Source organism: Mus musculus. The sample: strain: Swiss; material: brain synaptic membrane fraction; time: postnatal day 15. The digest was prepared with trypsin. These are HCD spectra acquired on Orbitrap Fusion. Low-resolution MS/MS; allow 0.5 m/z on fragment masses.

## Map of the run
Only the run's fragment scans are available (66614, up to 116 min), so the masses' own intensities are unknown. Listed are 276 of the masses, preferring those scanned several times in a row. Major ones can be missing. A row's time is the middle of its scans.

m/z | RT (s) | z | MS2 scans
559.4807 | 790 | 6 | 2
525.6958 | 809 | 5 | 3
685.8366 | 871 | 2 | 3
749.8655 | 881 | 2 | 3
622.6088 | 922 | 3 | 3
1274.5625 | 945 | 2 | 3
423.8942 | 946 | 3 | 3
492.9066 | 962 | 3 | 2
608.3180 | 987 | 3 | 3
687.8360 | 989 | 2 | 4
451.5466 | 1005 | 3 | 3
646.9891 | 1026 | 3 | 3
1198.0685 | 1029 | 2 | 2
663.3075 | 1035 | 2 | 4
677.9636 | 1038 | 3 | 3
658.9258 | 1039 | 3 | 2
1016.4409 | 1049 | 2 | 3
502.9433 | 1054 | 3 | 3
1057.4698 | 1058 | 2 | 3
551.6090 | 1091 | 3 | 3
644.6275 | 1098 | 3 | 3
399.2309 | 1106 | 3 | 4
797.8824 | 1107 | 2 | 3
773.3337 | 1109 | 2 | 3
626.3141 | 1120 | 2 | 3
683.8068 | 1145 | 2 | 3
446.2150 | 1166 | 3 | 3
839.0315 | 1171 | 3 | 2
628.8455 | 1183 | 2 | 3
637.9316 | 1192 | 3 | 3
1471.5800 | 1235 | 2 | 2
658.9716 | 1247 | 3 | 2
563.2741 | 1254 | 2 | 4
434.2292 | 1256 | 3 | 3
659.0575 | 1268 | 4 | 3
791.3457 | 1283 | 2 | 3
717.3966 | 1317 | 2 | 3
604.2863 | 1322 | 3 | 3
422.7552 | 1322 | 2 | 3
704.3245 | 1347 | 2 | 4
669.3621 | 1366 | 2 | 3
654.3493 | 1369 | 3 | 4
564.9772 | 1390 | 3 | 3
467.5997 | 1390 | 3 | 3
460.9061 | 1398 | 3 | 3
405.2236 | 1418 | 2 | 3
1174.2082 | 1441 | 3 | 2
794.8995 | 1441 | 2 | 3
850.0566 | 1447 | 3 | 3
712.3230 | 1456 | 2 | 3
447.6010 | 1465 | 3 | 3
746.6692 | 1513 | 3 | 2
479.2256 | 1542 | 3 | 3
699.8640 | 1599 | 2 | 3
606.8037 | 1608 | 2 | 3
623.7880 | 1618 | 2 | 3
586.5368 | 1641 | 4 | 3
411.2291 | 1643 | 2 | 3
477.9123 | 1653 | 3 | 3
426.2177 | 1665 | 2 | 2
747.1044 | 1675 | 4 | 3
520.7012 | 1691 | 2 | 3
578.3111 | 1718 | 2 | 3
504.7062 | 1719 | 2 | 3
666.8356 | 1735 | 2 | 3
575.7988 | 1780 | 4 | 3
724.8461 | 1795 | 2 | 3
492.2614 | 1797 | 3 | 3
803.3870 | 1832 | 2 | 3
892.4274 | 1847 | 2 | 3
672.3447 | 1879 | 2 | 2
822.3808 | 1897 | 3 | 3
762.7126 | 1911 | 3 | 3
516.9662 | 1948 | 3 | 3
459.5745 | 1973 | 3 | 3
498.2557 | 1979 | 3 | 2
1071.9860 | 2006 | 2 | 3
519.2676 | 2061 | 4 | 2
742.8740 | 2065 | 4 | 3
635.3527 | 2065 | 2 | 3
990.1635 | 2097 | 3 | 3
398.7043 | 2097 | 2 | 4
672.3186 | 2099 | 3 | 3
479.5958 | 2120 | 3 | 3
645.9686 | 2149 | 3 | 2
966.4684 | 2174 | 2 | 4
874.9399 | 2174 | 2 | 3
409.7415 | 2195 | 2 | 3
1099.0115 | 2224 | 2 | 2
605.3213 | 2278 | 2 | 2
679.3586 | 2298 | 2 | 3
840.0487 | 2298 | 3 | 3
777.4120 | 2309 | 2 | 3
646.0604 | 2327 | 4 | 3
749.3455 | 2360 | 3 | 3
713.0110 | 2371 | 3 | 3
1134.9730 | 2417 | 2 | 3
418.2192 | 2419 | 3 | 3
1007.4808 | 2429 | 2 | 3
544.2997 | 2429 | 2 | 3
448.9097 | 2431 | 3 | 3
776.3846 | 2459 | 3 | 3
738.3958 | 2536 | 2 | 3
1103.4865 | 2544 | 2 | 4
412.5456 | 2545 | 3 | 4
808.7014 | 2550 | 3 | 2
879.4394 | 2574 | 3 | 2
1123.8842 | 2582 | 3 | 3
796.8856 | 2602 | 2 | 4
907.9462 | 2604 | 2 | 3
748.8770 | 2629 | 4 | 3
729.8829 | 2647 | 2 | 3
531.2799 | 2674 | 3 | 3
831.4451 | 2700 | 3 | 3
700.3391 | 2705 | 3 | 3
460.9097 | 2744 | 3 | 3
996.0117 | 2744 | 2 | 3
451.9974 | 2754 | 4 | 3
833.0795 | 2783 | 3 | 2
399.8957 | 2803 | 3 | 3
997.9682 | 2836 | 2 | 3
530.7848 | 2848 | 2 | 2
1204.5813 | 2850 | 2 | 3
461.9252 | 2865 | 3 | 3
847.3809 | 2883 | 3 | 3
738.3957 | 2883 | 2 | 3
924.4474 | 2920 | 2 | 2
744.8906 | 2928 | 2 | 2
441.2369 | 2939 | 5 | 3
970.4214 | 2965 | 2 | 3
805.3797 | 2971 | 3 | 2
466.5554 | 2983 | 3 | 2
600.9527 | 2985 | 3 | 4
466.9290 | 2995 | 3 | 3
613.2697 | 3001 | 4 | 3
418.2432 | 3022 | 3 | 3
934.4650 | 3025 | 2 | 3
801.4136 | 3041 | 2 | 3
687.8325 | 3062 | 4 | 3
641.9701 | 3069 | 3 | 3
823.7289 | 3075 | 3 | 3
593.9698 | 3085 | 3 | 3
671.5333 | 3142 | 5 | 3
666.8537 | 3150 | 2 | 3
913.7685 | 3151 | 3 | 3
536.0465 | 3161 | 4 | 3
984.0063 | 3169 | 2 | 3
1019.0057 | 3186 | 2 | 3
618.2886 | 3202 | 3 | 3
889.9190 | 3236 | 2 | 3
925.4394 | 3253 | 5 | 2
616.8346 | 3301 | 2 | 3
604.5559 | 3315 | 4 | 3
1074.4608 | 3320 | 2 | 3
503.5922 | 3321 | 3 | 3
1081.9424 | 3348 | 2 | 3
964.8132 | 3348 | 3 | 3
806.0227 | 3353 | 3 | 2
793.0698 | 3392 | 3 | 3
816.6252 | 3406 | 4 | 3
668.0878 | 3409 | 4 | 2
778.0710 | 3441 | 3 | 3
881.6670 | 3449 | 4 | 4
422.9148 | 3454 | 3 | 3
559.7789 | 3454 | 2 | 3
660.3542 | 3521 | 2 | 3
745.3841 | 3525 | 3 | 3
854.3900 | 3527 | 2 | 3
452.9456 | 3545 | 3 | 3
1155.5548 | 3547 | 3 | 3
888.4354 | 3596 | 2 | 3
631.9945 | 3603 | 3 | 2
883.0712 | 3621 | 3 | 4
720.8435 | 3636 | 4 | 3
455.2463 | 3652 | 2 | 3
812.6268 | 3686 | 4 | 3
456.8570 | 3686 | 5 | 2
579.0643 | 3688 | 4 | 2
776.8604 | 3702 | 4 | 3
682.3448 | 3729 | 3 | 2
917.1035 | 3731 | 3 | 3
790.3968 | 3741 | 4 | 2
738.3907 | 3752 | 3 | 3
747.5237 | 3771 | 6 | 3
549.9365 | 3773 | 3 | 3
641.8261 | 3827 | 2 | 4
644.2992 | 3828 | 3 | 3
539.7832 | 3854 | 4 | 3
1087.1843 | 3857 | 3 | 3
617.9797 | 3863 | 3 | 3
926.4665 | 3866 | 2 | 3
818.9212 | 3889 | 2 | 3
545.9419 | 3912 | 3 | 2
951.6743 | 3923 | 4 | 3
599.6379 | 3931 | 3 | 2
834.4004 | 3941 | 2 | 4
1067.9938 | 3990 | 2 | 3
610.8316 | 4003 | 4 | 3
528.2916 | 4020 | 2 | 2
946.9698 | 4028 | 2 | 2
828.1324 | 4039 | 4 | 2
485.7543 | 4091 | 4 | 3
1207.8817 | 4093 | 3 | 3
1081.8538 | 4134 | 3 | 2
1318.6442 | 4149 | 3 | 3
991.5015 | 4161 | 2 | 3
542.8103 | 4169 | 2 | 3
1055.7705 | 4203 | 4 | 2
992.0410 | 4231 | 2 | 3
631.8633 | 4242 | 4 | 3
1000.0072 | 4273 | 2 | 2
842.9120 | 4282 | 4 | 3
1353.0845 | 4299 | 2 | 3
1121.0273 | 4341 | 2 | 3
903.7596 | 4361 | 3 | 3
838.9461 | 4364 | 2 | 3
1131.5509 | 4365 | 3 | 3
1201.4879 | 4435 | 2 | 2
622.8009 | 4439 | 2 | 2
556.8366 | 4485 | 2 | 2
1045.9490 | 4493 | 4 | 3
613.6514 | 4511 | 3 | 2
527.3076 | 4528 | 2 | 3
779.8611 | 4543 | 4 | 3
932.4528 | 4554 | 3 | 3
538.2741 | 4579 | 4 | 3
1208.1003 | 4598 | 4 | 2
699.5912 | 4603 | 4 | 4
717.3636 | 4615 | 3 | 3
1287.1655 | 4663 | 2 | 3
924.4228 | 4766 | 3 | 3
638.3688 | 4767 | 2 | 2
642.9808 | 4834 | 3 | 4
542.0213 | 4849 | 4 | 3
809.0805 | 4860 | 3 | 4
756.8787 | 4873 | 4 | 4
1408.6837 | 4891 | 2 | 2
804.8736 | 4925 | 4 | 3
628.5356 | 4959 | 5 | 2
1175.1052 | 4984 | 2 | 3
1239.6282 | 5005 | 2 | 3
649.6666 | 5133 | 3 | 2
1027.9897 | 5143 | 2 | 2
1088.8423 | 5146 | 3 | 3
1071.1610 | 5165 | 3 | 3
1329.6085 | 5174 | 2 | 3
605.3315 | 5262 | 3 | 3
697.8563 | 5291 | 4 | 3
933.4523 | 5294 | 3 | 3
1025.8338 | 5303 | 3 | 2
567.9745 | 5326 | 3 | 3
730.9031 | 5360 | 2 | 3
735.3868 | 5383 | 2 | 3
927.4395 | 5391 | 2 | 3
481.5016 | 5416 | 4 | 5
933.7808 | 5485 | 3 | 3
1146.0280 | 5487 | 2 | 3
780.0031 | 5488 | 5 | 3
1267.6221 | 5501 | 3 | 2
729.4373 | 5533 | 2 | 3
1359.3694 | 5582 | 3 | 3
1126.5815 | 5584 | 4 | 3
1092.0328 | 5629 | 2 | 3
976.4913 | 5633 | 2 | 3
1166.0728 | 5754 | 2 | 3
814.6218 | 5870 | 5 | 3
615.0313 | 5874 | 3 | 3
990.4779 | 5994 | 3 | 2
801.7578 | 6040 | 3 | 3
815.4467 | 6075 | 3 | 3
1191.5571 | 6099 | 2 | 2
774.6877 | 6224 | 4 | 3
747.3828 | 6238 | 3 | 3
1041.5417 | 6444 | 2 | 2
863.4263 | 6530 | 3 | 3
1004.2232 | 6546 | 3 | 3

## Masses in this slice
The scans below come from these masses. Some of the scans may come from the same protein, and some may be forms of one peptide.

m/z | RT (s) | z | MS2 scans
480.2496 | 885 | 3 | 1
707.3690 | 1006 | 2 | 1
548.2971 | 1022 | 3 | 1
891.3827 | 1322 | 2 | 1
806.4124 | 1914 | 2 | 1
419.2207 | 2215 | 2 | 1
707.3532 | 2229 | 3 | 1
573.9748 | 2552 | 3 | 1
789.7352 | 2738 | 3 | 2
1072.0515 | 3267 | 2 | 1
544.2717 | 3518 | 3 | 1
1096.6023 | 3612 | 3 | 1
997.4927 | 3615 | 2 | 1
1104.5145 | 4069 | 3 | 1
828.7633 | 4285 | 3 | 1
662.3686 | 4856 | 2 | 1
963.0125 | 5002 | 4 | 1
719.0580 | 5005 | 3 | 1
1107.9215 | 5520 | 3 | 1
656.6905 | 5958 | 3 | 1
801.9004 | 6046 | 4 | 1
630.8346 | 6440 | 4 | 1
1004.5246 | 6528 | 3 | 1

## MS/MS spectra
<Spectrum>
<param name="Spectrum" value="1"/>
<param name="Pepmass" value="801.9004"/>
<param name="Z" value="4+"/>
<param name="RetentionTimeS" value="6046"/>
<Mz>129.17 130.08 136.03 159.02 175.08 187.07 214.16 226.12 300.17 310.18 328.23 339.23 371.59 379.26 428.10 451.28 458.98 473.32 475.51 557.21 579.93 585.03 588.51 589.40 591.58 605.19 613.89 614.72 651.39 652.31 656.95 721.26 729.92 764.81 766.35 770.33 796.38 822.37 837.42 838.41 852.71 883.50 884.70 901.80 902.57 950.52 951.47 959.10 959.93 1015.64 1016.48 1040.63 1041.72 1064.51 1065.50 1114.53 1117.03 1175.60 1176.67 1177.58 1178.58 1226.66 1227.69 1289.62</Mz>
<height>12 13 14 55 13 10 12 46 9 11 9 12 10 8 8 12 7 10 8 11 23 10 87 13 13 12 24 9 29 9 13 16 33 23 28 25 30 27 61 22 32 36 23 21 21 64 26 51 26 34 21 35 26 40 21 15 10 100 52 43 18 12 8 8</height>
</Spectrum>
Leading candidate: KHLDYLIQCTNEMNVNIPQLADSLFER - confident
Protein: Phosphatidylinositol-binding clathrin assembly protein (Picalm, Q7M6Y3)
Peaks accounted for: Y immonium = 136.03 | y1 = 175.08 | y3++ = 226.12 | b3 = 379.26 | y3 = 451.28 | y8++ = 475.51 | y10++ = 588.51 | y5 = 651.39 | y5 isotope = 652.31 | b12++ = 729.92 | y6 = 766.35 | b6 = 770.33 | y7 = 837.42 | y7 isotope = 838.41 | b14++ = 852.71 | b7 = 883.50 | b15++ = 901.80 | y8 = 950.52 | y8 isotope = 951.47 | b16++ = 959.10 | b17++ = 1015.64 | b18++ = 1064.51 | b9 = 1114.53 | y10 = 1175.60 | y10 isotope = 1176.67

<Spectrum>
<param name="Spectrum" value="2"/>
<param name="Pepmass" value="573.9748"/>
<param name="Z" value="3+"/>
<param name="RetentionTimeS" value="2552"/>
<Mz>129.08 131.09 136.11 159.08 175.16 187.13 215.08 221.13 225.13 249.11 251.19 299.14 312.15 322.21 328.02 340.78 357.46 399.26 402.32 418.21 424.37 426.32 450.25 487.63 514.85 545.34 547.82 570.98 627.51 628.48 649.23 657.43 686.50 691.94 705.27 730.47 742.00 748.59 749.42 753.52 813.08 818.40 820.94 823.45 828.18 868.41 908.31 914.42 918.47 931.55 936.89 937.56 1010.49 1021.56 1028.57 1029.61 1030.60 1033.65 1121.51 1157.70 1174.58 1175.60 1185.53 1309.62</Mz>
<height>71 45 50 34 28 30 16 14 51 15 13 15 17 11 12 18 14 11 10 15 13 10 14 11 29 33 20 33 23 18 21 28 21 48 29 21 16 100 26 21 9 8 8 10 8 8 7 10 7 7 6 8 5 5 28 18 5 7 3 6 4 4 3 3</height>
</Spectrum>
Leading candidate: unassigned

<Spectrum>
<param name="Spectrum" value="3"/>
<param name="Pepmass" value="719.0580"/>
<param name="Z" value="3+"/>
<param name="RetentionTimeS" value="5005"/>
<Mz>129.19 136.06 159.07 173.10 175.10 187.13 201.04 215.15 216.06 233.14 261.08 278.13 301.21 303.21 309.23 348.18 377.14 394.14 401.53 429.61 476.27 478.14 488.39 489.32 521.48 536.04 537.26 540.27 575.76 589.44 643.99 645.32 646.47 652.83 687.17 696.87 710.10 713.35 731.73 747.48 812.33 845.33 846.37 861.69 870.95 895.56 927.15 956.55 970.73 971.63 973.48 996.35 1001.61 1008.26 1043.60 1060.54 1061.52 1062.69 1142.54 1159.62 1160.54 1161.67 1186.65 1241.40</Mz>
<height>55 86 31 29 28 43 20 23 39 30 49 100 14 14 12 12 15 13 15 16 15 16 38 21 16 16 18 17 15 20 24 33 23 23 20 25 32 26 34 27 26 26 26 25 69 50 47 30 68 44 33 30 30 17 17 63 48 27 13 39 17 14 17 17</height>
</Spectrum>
Leading candidate: TNSLVFRELVEELHPLMK - confident
Protein: Protein furry homolog (Fry, E9Q8I9)
Peaks accounted for: b2 = 216.06 | y2-NH3 = 261.08 | y2 = 278.13 | b3 = 303.21 | y4 = 488.39 | b11++ or b6-NH3 = 645.32 | prec-H2O+++ = 713.35 | y12++ = 747.48 | y14++ = 870.95 | y15++ = 927.15 | y16++ = 970.73 | y8 = 996.35 | b9 = 1060.54 | b9 isotope = 1061.52 | b10 = 1159.62 | b10 isotope = 1160.54

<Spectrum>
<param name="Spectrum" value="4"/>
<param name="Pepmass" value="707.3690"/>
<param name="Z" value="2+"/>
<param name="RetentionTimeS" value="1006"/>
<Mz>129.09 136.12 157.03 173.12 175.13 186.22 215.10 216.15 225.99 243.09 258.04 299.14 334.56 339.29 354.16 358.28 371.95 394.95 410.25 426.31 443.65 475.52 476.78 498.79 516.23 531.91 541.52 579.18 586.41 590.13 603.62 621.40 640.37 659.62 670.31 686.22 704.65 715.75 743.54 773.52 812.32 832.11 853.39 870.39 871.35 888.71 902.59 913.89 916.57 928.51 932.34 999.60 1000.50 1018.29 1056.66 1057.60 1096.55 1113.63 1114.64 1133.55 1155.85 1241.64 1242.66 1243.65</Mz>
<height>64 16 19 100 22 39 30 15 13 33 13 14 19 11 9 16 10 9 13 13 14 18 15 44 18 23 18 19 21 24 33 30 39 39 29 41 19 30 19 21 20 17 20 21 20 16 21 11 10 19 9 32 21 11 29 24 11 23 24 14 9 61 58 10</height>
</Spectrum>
Leading candidate: LEEALRESQGKPG - confident
Protein: Ras association domain-containing protein 5 (Rassf5, Q5EBH1)
Peaks accounted for: y2 = 173.12 | a2 = 215.10 | b2 = 243.09 | b3-H2O = 354.16 | y4 = 358.28 | b3 = 371.95 | y11++ = 586.41 | b8 = 928.51 | b9 = 1056.66 | b9 isotope = 1057.60 | b10-NH3 = 1096.55 | b10 = 1113.63 | b11 = 1241.64 | b11 isotope = 1242.66

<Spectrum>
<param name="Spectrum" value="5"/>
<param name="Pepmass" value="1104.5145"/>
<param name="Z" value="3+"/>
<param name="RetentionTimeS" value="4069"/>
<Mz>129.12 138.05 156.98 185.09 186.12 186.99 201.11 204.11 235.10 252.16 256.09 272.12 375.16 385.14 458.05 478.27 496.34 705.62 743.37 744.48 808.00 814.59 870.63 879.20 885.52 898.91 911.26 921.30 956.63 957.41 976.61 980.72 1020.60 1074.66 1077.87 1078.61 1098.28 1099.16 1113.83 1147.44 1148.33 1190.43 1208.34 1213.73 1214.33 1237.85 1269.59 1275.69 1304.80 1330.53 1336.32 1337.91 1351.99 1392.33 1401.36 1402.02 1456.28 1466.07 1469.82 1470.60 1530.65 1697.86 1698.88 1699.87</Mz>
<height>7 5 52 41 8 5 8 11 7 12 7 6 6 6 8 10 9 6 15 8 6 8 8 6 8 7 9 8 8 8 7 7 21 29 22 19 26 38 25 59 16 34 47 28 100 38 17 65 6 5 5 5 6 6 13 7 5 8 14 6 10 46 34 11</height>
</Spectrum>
Leading candidate: no reliable match

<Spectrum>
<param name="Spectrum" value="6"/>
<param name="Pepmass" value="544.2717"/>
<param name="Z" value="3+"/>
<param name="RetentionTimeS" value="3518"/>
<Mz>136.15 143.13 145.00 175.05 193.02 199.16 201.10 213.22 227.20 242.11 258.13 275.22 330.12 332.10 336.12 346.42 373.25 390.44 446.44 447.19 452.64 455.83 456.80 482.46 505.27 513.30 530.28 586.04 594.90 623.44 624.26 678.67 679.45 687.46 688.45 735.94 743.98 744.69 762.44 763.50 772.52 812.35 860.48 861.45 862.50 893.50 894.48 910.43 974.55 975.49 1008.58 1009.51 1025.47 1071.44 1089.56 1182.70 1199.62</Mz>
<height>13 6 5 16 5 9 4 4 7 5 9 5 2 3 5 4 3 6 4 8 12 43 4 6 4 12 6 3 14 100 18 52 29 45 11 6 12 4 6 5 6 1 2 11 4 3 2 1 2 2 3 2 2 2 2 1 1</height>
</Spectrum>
Leading candidate: SGLQGYDMSTFIRR - confident
Protein: Phosphatidylinositol-binding clathrin assembly protein (Picalm, Q7M6Y3)
Peaks accounted for: Y immonium = 136.15 | b2 = 145.00 | y1 = 175.05 | b3 = 258.13 | y6++ = 390.44 | y11-H2O+++ = 452.64 | y7++ = 455.83 | y8++ = 513.30 | y9++ = 594.90 | y10++ = 623.44 | y11++ = 687.46 | y12++ = 743.98 | y6-NH3 = 762.44 | y13++ = 772.52 | y7-NH3 = 893.50 | y7-NH3 isotope = 894.48 | y7 = 910.43 | y8-NH3 = 1008.58 | y8-NH3 isotope = 1009.51 | y8 = 1025.47

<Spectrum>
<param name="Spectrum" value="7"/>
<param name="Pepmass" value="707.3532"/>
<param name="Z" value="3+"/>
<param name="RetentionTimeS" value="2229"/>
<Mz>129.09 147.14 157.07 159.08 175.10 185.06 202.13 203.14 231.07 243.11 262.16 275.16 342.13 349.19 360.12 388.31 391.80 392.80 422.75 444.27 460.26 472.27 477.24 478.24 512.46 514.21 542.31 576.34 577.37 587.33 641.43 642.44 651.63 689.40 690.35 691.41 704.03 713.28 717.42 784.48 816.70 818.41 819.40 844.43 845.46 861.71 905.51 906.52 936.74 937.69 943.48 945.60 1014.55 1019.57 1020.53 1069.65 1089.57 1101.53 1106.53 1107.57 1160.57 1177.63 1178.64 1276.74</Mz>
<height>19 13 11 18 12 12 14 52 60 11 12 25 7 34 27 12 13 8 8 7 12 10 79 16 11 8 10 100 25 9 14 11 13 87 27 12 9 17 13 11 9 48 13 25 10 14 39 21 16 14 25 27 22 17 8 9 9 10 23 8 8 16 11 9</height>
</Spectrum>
Leading candidate: TEELNKEVASNSELVQSSR - confident
Protein: Keratin, type I cytoskeletal 16 (KRT16, P08779, Homo sapiens) (or a close relative), a common contaminant
Peaks accounted for: y1-H2O = 157.07 | y1 = 175.10 | a2 = 203.14 | b2 = 231.07 | y2 = 262.16 | b3-H2O = 342.13 | y3 = 349.19 | b3 = 360.12 | b7++ = 422.75 | y8-H2O++ = 444.27 | y4-NH3 = 460.26 | b8++ = 472.27 | y4 = 477.24 | y4 isotope = 478.24 | b10-H2O++ = 542.31 | y5 = 576.34 | y5 isotope = 577.37 | b5 = 587.33 | y6 = 689.40 | y6 isotope = 690.35 | y7 = 818.41 | y7 isotope = 819.40 | b7 = 844.43 | b7 isotope = 845.46 | y8 = 905.51 | y8 isotope = 906.52 | b8 = 943.48 | y17++ = 945.60 | b9 = 1014.55 | y9 = 1019.57 | y9 isotope = 1020.53 | y10-NH3 = 1089.57 | b10 = 1101.53 | y10 = 1106.53 | y10 isotope = 1107.57 | y11-NH3 = 1160.57 | y11 = 1177.63 | y11 isotope = 1178.64 | y12 = 1276.74

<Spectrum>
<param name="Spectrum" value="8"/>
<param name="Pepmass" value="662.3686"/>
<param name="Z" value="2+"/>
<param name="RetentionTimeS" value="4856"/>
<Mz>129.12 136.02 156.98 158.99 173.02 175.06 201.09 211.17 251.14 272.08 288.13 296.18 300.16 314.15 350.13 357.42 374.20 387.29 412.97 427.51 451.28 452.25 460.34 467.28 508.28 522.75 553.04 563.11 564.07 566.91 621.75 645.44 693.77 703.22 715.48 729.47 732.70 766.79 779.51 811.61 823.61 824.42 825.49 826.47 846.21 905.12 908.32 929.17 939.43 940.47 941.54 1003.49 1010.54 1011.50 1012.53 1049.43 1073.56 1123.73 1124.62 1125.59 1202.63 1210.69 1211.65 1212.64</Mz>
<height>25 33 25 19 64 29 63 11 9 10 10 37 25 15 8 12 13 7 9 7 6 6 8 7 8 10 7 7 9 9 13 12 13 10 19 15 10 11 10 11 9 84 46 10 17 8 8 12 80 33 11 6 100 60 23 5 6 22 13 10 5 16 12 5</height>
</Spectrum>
Leading candidate: LSIADYPLYLR - confident
Protein: Ras association domain-containing protein 5 (Rassf5, Q5EBH1)
Peaks accounted for: Y immonium = 136.02 | y1-H2O = 156.98 | a2 = 173.02 | y1 = 175.06 | b2 = 201.09 | y2 = 288.13 | b3-H2O = 296.18 | b3 = 314.15 | y6++ = 412.97 | y3 = 451.28 | y6 = 824.42 | y6 isotope = 825.49 | y7 = 939.43 | y7 isotope = 940.47 | y8 = 1010.54 | y8 isotope = 1011.50 | y10 = 1210.69 | y10 isotope = 1211.65

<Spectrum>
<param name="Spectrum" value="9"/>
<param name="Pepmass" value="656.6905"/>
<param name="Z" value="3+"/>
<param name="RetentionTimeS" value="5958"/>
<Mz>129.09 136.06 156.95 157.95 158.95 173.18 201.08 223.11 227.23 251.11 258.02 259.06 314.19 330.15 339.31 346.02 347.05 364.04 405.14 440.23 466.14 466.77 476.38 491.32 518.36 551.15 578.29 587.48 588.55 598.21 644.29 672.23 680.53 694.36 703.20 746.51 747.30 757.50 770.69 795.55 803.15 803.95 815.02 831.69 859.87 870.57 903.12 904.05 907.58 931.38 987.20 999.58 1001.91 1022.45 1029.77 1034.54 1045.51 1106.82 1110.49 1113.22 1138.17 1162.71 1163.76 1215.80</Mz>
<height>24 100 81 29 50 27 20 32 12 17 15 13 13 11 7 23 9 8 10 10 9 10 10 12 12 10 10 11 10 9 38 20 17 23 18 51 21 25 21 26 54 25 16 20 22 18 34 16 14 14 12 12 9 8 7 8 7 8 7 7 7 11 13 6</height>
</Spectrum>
Leading candidate: YSILSELYELIGFHRK - confident
Protein: Trafficking protein particle complex subunit 9 (Trappc9, Q3U0M1)
Peaks accounted for: y1-H2O = 129.09 | Y immonium = 136.06 | a2 = 223.11 | b2 = 251.11 | b3 = 364.04 | y3 = 440.23 | b8-H2O++ = 476.38 | y4 = 587.48 | y5 = 644.29 | y11++ = 703.20 | y12++ = 746.51 | y6 = 757.50 | y13++ = 803.15 | y14++ = 859.87 | y7 = 870.57 | y15++ = 903.12 | y8 = 999.58 | y9 = 1162.71

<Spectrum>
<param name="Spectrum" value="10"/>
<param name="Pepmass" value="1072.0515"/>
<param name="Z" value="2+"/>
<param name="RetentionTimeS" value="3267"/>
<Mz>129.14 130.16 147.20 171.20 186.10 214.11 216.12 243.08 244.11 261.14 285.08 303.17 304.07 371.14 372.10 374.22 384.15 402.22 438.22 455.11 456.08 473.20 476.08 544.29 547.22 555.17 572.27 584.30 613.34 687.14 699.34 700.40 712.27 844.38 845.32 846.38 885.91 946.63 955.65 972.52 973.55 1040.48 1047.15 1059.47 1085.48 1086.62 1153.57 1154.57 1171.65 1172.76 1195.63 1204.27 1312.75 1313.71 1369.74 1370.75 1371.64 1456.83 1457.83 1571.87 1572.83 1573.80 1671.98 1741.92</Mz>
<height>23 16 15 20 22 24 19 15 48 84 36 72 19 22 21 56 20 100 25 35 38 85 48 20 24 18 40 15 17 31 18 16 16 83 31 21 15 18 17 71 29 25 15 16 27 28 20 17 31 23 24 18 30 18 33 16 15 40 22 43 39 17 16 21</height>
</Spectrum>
Leading candidate: STNVAVDSGGGLLKPTVASQNQ - confident
Protein: a variant or close relative of Phosphatidylinositol-binding clathrin assembly protein (Picalm, Q7M6Y3)
Peaks accounted for: y1-H2O = 129.14 | y1 = 147.20 | b2-H2O = 171.20 | y2-H2O = 243.08 | y2-NH3 = 244.11 | y2 = 261.14 | b3-H2O = 285.08 | b3 = 303.17 | y3-H2O = 371.14 | a4 = 374.22 | b4-H2O = 384.15 | b4 = 402.22 | b5 = 473.20 | y4 = 476.08 | a6 = 544.29 | y5 = 547.22 | b6-NH3 = 555.17 | b6 = 572.27 | y8 = 844.38 | y8 isotope = 845.32 | y9 = 972.52 | y9 isotope = 973.55 | b12-H2O = 1040.48 | y10 = 1085.48 | b13-H2O = 1153.57 | b13 = 1171.65 | b13 isotope = 1172.76 | y13 = 1312.75 | y13 isotope = 1313.71 | y14 = 1369.74 | y14 isotope = 1370.75 | y15 = 1456.83 | y15 isotope = 1457.83 | y16 = 1571.87 | y16 isotope = 1572.83 | y18 = 1741.92

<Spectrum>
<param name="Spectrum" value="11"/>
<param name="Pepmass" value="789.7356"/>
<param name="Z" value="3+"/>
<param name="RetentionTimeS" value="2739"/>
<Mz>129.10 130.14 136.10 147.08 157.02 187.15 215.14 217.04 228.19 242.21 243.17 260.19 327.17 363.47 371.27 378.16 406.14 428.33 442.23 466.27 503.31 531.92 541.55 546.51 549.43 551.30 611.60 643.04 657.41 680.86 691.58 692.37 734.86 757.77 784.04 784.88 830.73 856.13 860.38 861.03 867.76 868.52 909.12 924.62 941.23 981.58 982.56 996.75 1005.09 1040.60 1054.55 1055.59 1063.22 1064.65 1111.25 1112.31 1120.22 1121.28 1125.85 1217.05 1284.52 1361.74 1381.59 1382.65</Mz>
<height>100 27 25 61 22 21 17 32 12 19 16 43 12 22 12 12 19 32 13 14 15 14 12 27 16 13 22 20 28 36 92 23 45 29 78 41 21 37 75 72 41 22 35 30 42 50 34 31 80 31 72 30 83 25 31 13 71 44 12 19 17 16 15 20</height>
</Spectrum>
Leading candidate: KNYNQPSEVTDRYDLGQVIK - confident
Protein: CaM kinase-like vesicle-associated protein (Camkv, Q3UHL1)
Peaks accounted for: y1-H2O = 129.10 | Y immonium = 136.10 | y1 = 147.08 | a2 = 215.14 | y2-H2O = 242.21 | y2 = 260.19 | a3 = 378.16 | b3 = 406.14 | b4-NH3 = 503.31 | y9++ = 546.51 | y6 = 657.41 | prec-H2O+++ = 784.04 | b14++ = 856.13 | y15++ = 860.38 | y16++ = 924.62 | b16++ = 941.23 | y17++ = 981.58 | b17++ = 1005.09 | b18++ = 1054.55 | y18++ = 1063.22 | b19++ = 1111.25 | y19++ = 1120.22

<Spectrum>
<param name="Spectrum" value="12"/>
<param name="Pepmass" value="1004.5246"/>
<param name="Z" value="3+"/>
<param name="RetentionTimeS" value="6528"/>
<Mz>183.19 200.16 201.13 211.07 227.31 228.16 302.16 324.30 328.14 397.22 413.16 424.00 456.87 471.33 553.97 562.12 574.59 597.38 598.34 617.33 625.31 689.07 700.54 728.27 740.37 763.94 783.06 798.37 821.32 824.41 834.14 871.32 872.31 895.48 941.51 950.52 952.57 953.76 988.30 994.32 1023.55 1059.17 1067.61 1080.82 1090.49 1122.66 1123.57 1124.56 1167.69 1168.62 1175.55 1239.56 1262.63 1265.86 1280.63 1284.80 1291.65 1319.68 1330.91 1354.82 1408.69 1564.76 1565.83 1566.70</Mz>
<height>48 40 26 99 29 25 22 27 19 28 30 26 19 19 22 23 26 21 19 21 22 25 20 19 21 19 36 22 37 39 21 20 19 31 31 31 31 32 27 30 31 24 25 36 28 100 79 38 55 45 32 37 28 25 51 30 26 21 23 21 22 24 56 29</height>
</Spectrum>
Leading candidate: GAFHLAVQAQVPIIPIVMSSYQDFYSK as its M+2 isotope - fairly confident
Protein: 1-acyl-sn-glycerol-3-phosphate acyltransferase alpha (Agpat1, O35083)
Peaks accounted for: y3 = 397.22 | b4 = 413.16 | b11++ = 562.12 | b6 = 597.38 | y13++ = 783.06 | b8 = 824.41 | b9 = 895.48 | y7 = 950.52 | y17++ = 994.32 | b10 = 1023.55 | b11 = 1122.66 | b11 isotope = 1123.57 | y13 = 1564.76

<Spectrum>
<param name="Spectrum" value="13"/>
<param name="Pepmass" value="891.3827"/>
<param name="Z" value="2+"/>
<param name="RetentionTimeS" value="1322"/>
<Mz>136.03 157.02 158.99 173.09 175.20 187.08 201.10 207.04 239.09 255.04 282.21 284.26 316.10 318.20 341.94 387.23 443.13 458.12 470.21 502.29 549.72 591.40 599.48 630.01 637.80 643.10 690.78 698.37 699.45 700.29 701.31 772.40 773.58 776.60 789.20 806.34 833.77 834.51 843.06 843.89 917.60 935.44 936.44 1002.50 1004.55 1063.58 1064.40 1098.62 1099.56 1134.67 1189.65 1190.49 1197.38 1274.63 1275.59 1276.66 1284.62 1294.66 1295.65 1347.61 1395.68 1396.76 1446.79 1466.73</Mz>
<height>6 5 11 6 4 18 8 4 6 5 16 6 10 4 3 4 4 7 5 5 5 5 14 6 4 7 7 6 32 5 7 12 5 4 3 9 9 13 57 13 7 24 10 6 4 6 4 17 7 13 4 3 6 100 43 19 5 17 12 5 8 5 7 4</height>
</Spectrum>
Leading candidate: GEEATGCAQESQRVETS - confident
Protein: CaM kinase-like vesicle-associated protein (Camkv, Q3UHL1)
Peaks accounted for: a2 = 158.99 | b2 = 187.08 | y2 = 207.04 | b3 = 316.10 | y3-H2O = 318.20 | b4 = 387.23 | b5-H2O = 470.21 | y5 = 591.40 | y13++ = 698.37 | y7 = 806.34 | y8 = 935.44 | y8 isotope = 936.44 | y10 = 1134.67 | y12 = 1294.66 | y12 isotope = 1295.65 | b13 = 1347.61 | y13 = 1395.68 | y13 isotope = 1396.76 | b14 = 1446.79 | y14 = 1466.73

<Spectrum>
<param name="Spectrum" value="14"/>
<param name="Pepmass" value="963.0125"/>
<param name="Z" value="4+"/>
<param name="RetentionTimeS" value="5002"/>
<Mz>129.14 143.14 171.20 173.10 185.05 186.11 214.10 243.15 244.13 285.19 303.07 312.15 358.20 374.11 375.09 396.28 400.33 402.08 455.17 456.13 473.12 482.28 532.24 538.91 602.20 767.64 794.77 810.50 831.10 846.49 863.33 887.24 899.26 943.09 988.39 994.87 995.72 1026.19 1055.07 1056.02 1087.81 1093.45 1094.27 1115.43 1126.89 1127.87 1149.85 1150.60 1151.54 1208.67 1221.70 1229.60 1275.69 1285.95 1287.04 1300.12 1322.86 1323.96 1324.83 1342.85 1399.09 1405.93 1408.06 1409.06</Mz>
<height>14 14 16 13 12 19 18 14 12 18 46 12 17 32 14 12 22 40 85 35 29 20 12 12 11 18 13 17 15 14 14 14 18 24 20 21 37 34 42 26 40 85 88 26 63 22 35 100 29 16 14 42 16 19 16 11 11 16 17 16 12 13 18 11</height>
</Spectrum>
Leading candidate: STNVAVDSGGFDELGGLLKPTVASQNQSLPVAKLPPNK - confident
Protein: Phosphatidylinositol-binding clathrin assembly protein (Picalm, Q7M6Y3)
Peaks accounted for: y2-H2O = 243.15 | b3 = 303.07 | y3 = 358.20 | a4 = 374.11 | b4 = 402.08 | y4 = 455.17 | y4 isotope = 456.13 | b5 = 473.12 | y9++ = 482.28 | y10++ = 538.91 | y16++ = 846.49 | y19++ = 994.87 | y30+++ = 1026.19 | y31+++ = 1055.07 | y32+++ = 1093.45 | y21++ or b23++ = 1115.43 | y34+++ or b24-H2O++ = 1149.85 | y24++ = 1229.60 | y25++ = 1285.95 | y27++ = 1408.06

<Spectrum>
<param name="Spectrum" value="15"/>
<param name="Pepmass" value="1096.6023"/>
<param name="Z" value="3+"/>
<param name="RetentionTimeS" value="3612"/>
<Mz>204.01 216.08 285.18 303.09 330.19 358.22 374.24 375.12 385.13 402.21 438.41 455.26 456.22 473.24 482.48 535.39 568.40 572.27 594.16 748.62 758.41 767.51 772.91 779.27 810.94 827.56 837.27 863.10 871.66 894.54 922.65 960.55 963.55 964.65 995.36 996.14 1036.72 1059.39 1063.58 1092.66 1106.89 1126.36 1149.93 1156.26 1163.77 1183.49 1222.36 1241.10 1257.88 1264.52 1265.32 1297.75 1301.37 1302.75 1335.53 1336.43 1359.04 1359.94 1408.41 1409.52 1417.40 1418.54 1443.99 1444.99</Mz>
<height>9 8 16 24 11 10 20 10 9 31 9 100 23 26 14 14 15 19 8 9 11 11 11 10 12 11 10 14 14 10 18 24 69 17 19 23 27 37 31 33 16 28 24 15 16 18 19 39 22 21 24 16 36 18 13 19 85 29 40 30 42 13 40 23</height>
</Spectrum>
Relative to scan 10, this peptide measures about 1144.70 Da heavier. The peaks in common include scan 10's b3, b4, b5 and b6.
Leading candidate: STNVAVDSGGGLLKPTVASQNQSLPVAKLPPNK - confident
Protein: a variant or close relative of Phosphatidylinositol-binding clathrin assembly protein (Picalm, Q7M6Y3)
Peaks accounted for: b3 = 303.09 | y3 = 358.22 | a4 = 374.24 | b4-NH3 = 385.13 | b4 = 402.21 | y4 = 455.26 | b5 = 473.24 | y9++ = 482.48 | y5 = 568.40 | b6 = 572.27 | y7 = 767.51 | y15++ = 810.94 | y9 = 963.55 | y9 isotope = 964.65 | y19++ = 995.36 | y30+++ = 996.14 | y20++ = 1059.39 | b23++ or y21-H2O++ = 1106.89 | y11 = 1163.77 | y25++ = 1257.88 | y26++ = 1301.37 | y27++ = 1359.04 | y28++ = 1408.41 | b29++ = 1417.40 | y29++ = 1443.99

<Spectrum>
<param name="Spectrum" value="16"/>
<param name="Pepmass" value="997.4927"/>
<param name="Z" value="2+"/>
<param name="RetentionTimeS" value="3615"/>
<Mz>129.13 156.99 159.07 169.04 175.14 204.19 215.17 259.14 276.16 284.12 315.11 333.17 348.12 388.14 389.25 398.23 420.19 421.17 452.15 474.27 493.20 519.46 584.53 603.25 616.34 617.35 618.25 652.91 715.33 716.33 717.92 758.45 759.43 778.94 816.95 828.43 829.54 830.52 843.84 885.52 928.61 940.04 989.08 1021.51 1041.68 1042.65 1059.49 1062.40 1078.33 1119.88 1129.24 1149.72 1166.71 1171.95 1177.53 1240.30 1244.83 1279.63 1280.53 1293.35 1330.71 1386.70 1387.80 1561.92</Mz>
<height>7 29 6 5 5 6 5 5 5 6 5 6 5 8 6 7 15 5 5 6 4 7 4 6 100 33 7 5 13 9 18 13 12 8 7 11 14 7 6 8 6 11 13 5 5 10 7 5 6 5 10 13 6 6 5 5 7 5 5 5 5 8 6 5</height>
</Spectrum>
Leading candidate: SASSTSSGSNSNVLVPVSWK - fairly confident
Protein: Protein furry homolog (Fry, E9Q8I9)
Peaks accounted for: y1-H2O = 129.13 | y3 = 420.19 | y3 isotope = 421.17 | a6 = 493.20 | y5 = 616.34 | y5 isotope = 617.35 | y6 = 715.33 | y7 = 828.43 | y9 = 1041.68 | b14 = 1279.63 | b14 isotope = 1280.53 | y13 = 1386.70 | y13 isotope = 1387.80

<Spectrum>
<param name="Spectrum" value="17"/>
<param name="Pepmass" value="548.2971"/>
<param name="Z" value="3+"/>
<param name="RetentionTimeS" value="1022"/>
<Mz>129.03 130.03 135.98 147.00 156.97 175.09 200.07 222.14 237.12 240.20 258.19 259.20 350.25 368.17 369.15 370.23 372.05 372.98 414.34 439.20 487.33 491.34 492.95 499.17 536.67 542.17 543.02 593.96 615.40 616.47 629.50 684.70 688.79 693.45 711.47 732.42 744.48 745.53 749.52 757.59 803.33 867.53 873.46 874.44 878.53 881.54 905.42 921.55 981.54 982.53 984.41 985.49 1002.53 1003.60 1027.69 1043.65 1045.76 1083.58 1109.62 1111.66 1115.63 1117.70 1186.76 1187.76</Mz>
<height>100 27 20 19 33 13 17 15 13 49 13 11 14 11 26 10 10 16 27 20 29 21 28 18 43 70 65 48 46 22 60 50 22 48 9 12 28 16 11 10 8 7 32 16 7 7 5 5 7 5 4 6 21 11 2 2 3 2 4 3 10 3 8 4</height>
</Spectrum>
Leading candidate: EKQAALEEEQARLK - confident
Protein: Phosphatidylinositol-binding clathrin assembly protein (Picalm, Q7M6Y3)
Peaks accounted for: y1-H2O = 129.03 | y1 = 147.00 | b2-H2O = 240.20 | b2 = 258.19 | b3-H2O = 368.17 | b3-NH3 = 369.15 | y6++ or y9+++ = 372.98 | b4-H2O = 439.20 | y4 = 487.33 | y8-H2O++ = 492.95 | prec-H2O+++ = 542.17 | y10++ = 593.96 | y5 = 615.40 | y5 isotope = 616.47 | y11++ = 629.50 | y12++ = 693.45 | y6 = 744.48 | y6 isotope = 745.53 | y13++ = 757.59 | y7 = 873.46 | y7 isotope = 874.44 | b8-H2O = 881.54 | y8-NH3 = 985.49 | y8 = 1002.53 | y8 isotope = 1003.60 | y9 = 1115.63 | y10 = 1186.76 | y10 isotope = 1187.76

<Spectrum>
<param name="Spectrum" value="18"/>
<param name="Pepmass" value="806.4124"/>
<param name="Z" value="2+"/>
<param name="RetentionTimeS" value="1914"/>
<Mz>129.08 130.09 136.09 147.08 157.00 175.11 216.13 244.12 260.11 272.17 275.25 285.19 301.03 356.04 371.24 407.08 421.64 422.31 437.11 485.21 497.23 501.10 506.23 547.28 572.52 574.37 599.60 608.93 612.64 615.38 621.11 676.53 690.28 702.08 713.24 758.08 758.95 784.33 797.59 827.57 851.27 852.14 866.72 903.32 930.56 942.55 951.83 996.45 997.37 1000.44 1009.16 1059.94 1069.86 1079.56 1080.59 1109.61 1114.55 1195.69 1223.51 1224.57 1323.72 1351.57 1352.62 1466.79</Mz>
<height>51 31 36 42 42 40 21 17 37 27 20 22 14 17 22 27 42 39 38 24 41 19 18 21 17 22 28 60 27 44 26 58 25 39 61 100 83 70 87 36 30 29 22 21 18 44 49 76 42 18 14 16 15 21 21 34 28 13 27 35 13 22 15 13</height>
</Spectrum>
Leading candidate: RQPDSEAPDLNQLK as its M+1 isotope - confident
Protein: RIKEN cDNA 2900026A02 gene (2900026A02Rik, A0A1D5RLN6)
Peaks accounted for: a1 = 129.08 | y1 = 147.08 | y2 = 260.11 | b2 = 285.19 | y3-NH3 = 371.24 | y4-NH3 = 485.21 | b4 = 497.23 | y5 = 615.38 | b12++ = 676.53 | b6 = 713.24 | b7 = 784.33 | y7 = 827.57 | b9 = 996.45 | b9 isotope = 997.37 | b10 = 1109.61 | y10 = 1114.55 | b11 = 1223.51 | b12 = 1351.57 | b12 isotope = 1352.62

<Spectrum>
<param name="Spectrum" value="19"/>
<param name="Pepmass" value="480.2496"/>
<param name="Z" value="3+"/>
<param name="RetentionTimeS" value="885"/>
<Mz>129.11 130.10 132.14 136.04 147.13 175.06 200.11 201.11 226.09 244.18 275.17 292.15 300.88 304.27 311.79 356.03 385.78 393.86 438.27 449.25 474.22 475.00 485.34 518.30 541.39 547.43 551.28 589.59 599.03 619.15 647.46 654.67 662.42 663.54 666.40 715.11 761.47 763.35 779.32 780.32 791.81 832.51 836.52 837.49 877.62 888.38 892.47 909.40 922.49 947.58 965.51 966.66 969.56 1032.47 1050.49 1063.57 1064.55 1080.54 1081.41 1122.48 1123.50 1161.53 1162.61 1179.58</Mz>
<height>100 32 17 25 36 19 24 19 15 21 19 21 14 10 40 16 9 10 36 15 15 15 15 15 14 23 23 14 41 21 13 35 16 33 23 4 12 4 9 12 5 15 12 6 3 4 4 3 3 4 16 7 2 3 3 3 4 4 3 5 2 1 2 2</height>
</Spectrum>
Leading candidate: NQCKEGLDIYKK - confident
Protein: Phosphatidylinositol-binding clathrin assembly protein (Picalm, Q7M6Y3)
Peaks accounted for: y1-H2O = 129.11 | Y immonium = 136.04 | y1 = 147.13 | b2-NH3 = 226.09 | y2 = 275.17 | y3 = 438.27 | b4 = 474.22 | y9++ = 547.43 | y4 = 551.28 | y10++ = 599.03 | y5 = 666.40 | y6-H2O = 761.47 | y6 = 779.32 | y7 = 836.52 | y7 isotope = 837.49 | b8 = 888.38 | y8-H2O = 947.58 | y8 = 965.51 | y8 isotope = 966.66

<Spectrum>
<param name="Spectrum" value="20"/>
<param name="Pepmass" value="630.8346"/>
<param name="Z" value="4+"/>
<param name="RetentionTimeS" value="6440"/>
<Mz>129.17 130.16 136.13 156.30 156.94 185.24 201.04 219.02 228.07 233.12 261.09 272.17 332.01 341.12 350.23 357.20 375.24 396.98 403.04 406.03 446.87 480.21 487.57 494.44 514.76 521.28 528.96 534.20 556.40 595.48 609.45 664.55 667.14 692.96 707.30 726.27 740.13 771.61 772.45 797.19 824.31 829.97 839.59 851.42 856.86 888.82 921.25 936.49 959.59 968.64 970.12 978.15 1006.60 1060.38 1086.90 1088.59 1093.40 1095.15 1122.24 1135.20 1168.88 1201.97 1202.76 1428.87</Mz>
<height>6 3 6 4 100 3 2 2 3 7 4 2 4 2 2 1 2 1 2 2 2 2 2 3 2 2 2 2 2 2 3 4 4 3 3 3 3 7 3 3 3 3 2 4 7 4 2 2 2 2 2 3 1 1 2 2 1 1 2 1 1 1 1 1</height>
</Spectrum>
Leading candidate: LFAAYNEGIINLLEKYFDMKK - confident
Protein: Phosphatidylinositol-binding clathrin assembly protein (Picalm, Q7M6Y3)
Peaks accounted for: Y immonium = 136.13 | a2 = 233.12 | b2 = 261.09 | b3 = 332.01 | b4 = 403.04 | y12++ = 771.61 | y15++ = 921.25 | y7 = 959.59 | y16++ = 978.15 | y8 = 1088.59

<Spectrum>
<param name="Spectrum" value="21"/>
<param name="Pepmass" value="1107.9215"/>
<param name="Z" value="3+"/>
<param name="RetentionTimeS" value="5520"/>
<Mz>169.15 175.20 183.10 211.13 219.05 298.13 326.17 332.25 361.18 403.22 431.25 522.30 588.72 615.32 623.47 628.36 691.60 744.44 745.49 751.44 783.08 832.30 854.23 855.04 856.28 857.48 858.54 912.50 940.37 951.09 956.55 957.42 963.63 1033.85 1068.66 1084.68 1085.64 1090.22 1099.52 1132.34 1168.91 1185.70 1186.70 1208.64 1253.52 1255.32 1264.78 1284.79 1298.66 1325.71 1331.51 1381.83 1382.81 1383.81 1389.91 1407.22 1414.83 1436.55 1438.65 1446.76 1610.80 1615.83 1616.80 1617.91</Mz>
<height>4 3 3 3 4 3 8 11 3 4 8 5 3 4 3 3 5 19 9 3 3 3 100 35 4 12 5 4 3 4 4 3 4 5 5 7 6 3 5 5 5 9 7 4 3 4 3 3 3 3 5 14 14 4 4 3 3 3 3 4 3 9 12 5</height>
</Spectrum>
Leading candidate: AFLVIADSLQQKDGEPPMPVTGAVLPSGNTLR - confident
Protein: Protein furry homolog (Fry, E9Q8I9)
Peaks accounted for: y1 = 175.20 | b2 = 219.05 | b3 = 332.25 | b4 = 431.25 | b6 = 615.32 | y14++ = 691.60 | y7 = 744.44 | y7 isotope = 745.49 | y17++ = 854.23 | y8 = 857.48 | y8 isotope = 858.54 | b9-H2O = 912.50 | y9 = 956.55 | y21++ = 1068.66 | y11 = 1084.68 | y12 = 1185.70 | b11 = 1186.70 | y13 = 1284.79 | y14 = 1381.83 | y14 isotope = 1382.81 | y27++ = 1389.91 | b15 = 1615.83 | y31-H2O++ = 1616.80

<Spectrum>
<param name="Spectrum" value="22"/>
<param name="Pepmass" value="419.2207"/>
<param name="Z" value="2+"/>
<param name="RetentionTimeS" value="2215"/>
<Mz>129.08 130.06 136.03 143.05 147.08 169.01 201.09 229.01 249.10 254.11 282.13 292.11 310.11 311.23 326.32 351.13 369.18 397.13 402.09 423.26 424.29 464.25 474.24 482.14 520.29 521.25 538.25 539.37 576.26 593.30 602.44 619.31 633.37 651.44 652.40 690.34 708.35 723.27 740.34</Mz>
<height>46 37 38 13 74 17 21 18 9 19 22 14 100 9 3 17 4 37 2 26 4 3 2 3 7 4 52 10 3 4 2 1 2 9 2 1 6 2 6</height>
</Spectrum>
Leading candidate: EGLDIYK - confident
Protein: Phosphatidylinositol-binding clathrin assembly protein (Picalm, Q7M6Y3)
Peaks accounted for: y1-H2O = 129.08 | Y immonium = 136.03 | y1 = 147.08 | b2-H2O = 169.01 | b3-H2O = 282.13 | y2-H2O = 292.11 | y2 = 310.11 | y5++ = 326.32 | b4-H2O = 397.13 | y3 = 423.26 | y3 isotope = 424.29 | y4-H2O = 520.29 | y4 = 538.25 | y4 isotope = 539.37 | y5-H2O = 633.37 | y5 = 651.44 | y5 isotope = 652.40 | y6-H2O = 690.34 | y6 = 708.35

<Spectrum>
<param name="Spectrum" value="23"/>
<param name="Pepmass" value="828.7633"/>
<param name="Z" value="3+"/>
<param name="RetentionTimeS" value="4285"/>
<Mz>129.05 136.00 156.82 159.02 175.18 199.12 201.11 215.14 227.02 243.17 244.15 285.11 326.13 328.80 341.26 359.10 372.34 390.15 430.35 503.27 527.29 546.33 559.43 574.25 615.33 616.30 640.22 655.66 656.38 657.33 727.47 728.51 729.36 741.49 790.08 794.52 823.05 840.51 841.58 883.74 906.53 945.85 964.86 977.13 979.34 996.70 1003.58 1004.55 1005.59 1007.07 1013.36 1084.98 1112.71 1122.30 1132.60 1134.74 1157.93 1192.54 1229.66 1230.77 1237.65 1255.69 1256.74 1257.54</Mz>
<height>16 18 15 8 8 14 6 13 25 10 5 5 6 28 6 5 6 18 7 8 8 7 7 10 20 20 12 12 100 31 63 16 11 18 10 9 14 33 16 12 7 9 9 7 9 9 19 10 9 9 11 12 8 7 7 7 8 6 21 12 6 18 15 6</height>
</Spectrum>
Leading candidate: LENGLIKEPCGTPEYLAPEVVGR - confident
Protein: CaM kinase-like vesicle-associated protein (Camkv, Q3UHL1)
Peaks accounted for: Y immonium = 136.00 | y1 = 175.18 | a2 or y2-NH3 = 215.14 | b2 = 243.17 | y6++ = 328.80 | y4 = 430.35 | b5 = 527.29 | y5 = 559.43 | y11++ = 615.33 | y6 = 656.38 | y6 isotope = 657.33 | y7 = 727.47 | y7 isotope = 728.51 | b14++ = 741.49 | y15++ = 794.52 | y8 = 840.51 | y8 isotope = 841.58 | y18++ = 979.34 | y9 = 1003.58 | y9 isotope = 1004.55 | y21-H2O++ = 1112.71 | y10 = 1132.60 | y11 = 1229.66 | y11 isotope = 1230.77 | b12-H2O = 1237.65 | b12 = 1255.69 | b12 isotope = 1256.74

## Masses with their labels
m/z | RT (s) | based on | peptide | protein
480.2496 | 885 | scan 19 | NQCKEGLDIYKK | Picalm
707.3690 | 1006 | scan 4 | LEEALRESQGKPG | Rassf5
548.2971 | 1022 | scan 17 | EKQAALEEEQARLK | Picalm
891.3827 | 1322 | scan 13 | GEEATGCAQESQRVETS | Camkv
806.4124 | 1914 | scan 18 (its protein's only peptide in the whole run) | RQPDSEAPDLNQLK as its M+1 isotope | RIKEN cDNA 2900026A02 gene (A0A1D5RLN6) (rests on one peptide)
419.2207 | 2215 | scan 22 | EGLDIYK | Picalm
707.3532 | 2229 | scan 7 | TEELNKEVASNSELVQSSR | KRT16 of Homo sapiens (or a close relative), a contaminant
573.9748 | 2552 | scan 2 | unlabelled | -
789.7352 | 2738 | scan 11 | KNYNQPSEVTDRYDLGQVIK | Camkv
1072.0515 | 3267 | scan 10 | STNVAVDSGGGLLKPTVASQNQ | a variant or close relative of Picalm
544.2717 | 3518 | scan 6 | SGLQGYDMSTFIRR | Picalm
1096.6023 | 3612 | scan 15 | STNVAVDSGGGLLKPTVASQNQSLPVAKLPPNK | a variant or close relative of Picalm
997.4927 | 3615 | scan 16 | SASSTSSGSNSNVLVPVSWK | Fry
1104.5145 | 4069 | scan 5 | unlabelled | -
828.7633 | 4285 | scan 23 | LENGLIKEPCGTPEYLAPEVVGR | Camkv
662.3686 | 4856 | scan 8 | LSIADYPLYLR | Rassf5
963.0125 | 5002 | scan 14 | STNVAVDSGGFDELGGLLKPTVASQNQSLPVAKLPPNK | Picalm
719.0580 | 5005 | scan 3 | TNSLVFRELVEELHPLMK | Fry
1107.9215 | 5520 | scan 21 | AFLVIADSLQQKDGEPPMPVTGAVLPSGNTLR | Fry
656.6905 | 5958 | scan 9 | YSILSELYELIGFHRK | Trappc9
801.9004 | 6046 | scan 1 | KHLDYLIQCTNEMNVNIPQLADSLFER | Picalm
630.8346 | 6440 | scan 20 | LFAAYNEGIINLLEKYFDMKK | Picalm
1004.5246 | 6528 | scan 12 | GAFHLAVQAQVPIIPIVMSSYQDFYSK as its M+2 isotope | Agpat1

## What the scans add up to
- Scans 1, 6, 10, 14, 15, 17, 19, 20 and 22: 9 peptides of Phosphatidylinositol-binding clathrin assembly protein (Picalm, Q7M6Y3) or of its close relatives.
- Scans 3, 16 and 21: 3 peptides of Protein furry homolog (Fry, E9Q8I9). These scans cover residues 501-532, 993-1010 and 2373-2392 of its 3020 residues.
- Scans 4 and 8: 2 peptides of Ras association domain-containing protein 5 (Rassf5, Q5EBH1). These scans cover residues 330-340 and 401-413 of its 413 residues.
- Scans 11, 13 and 23: 3 peptides of CaM kinase-like vesicle-associated protein (Camkv, Q3UHL1). These scans cover residues 12-31, 172-194 and 496-512 of its 512 residues.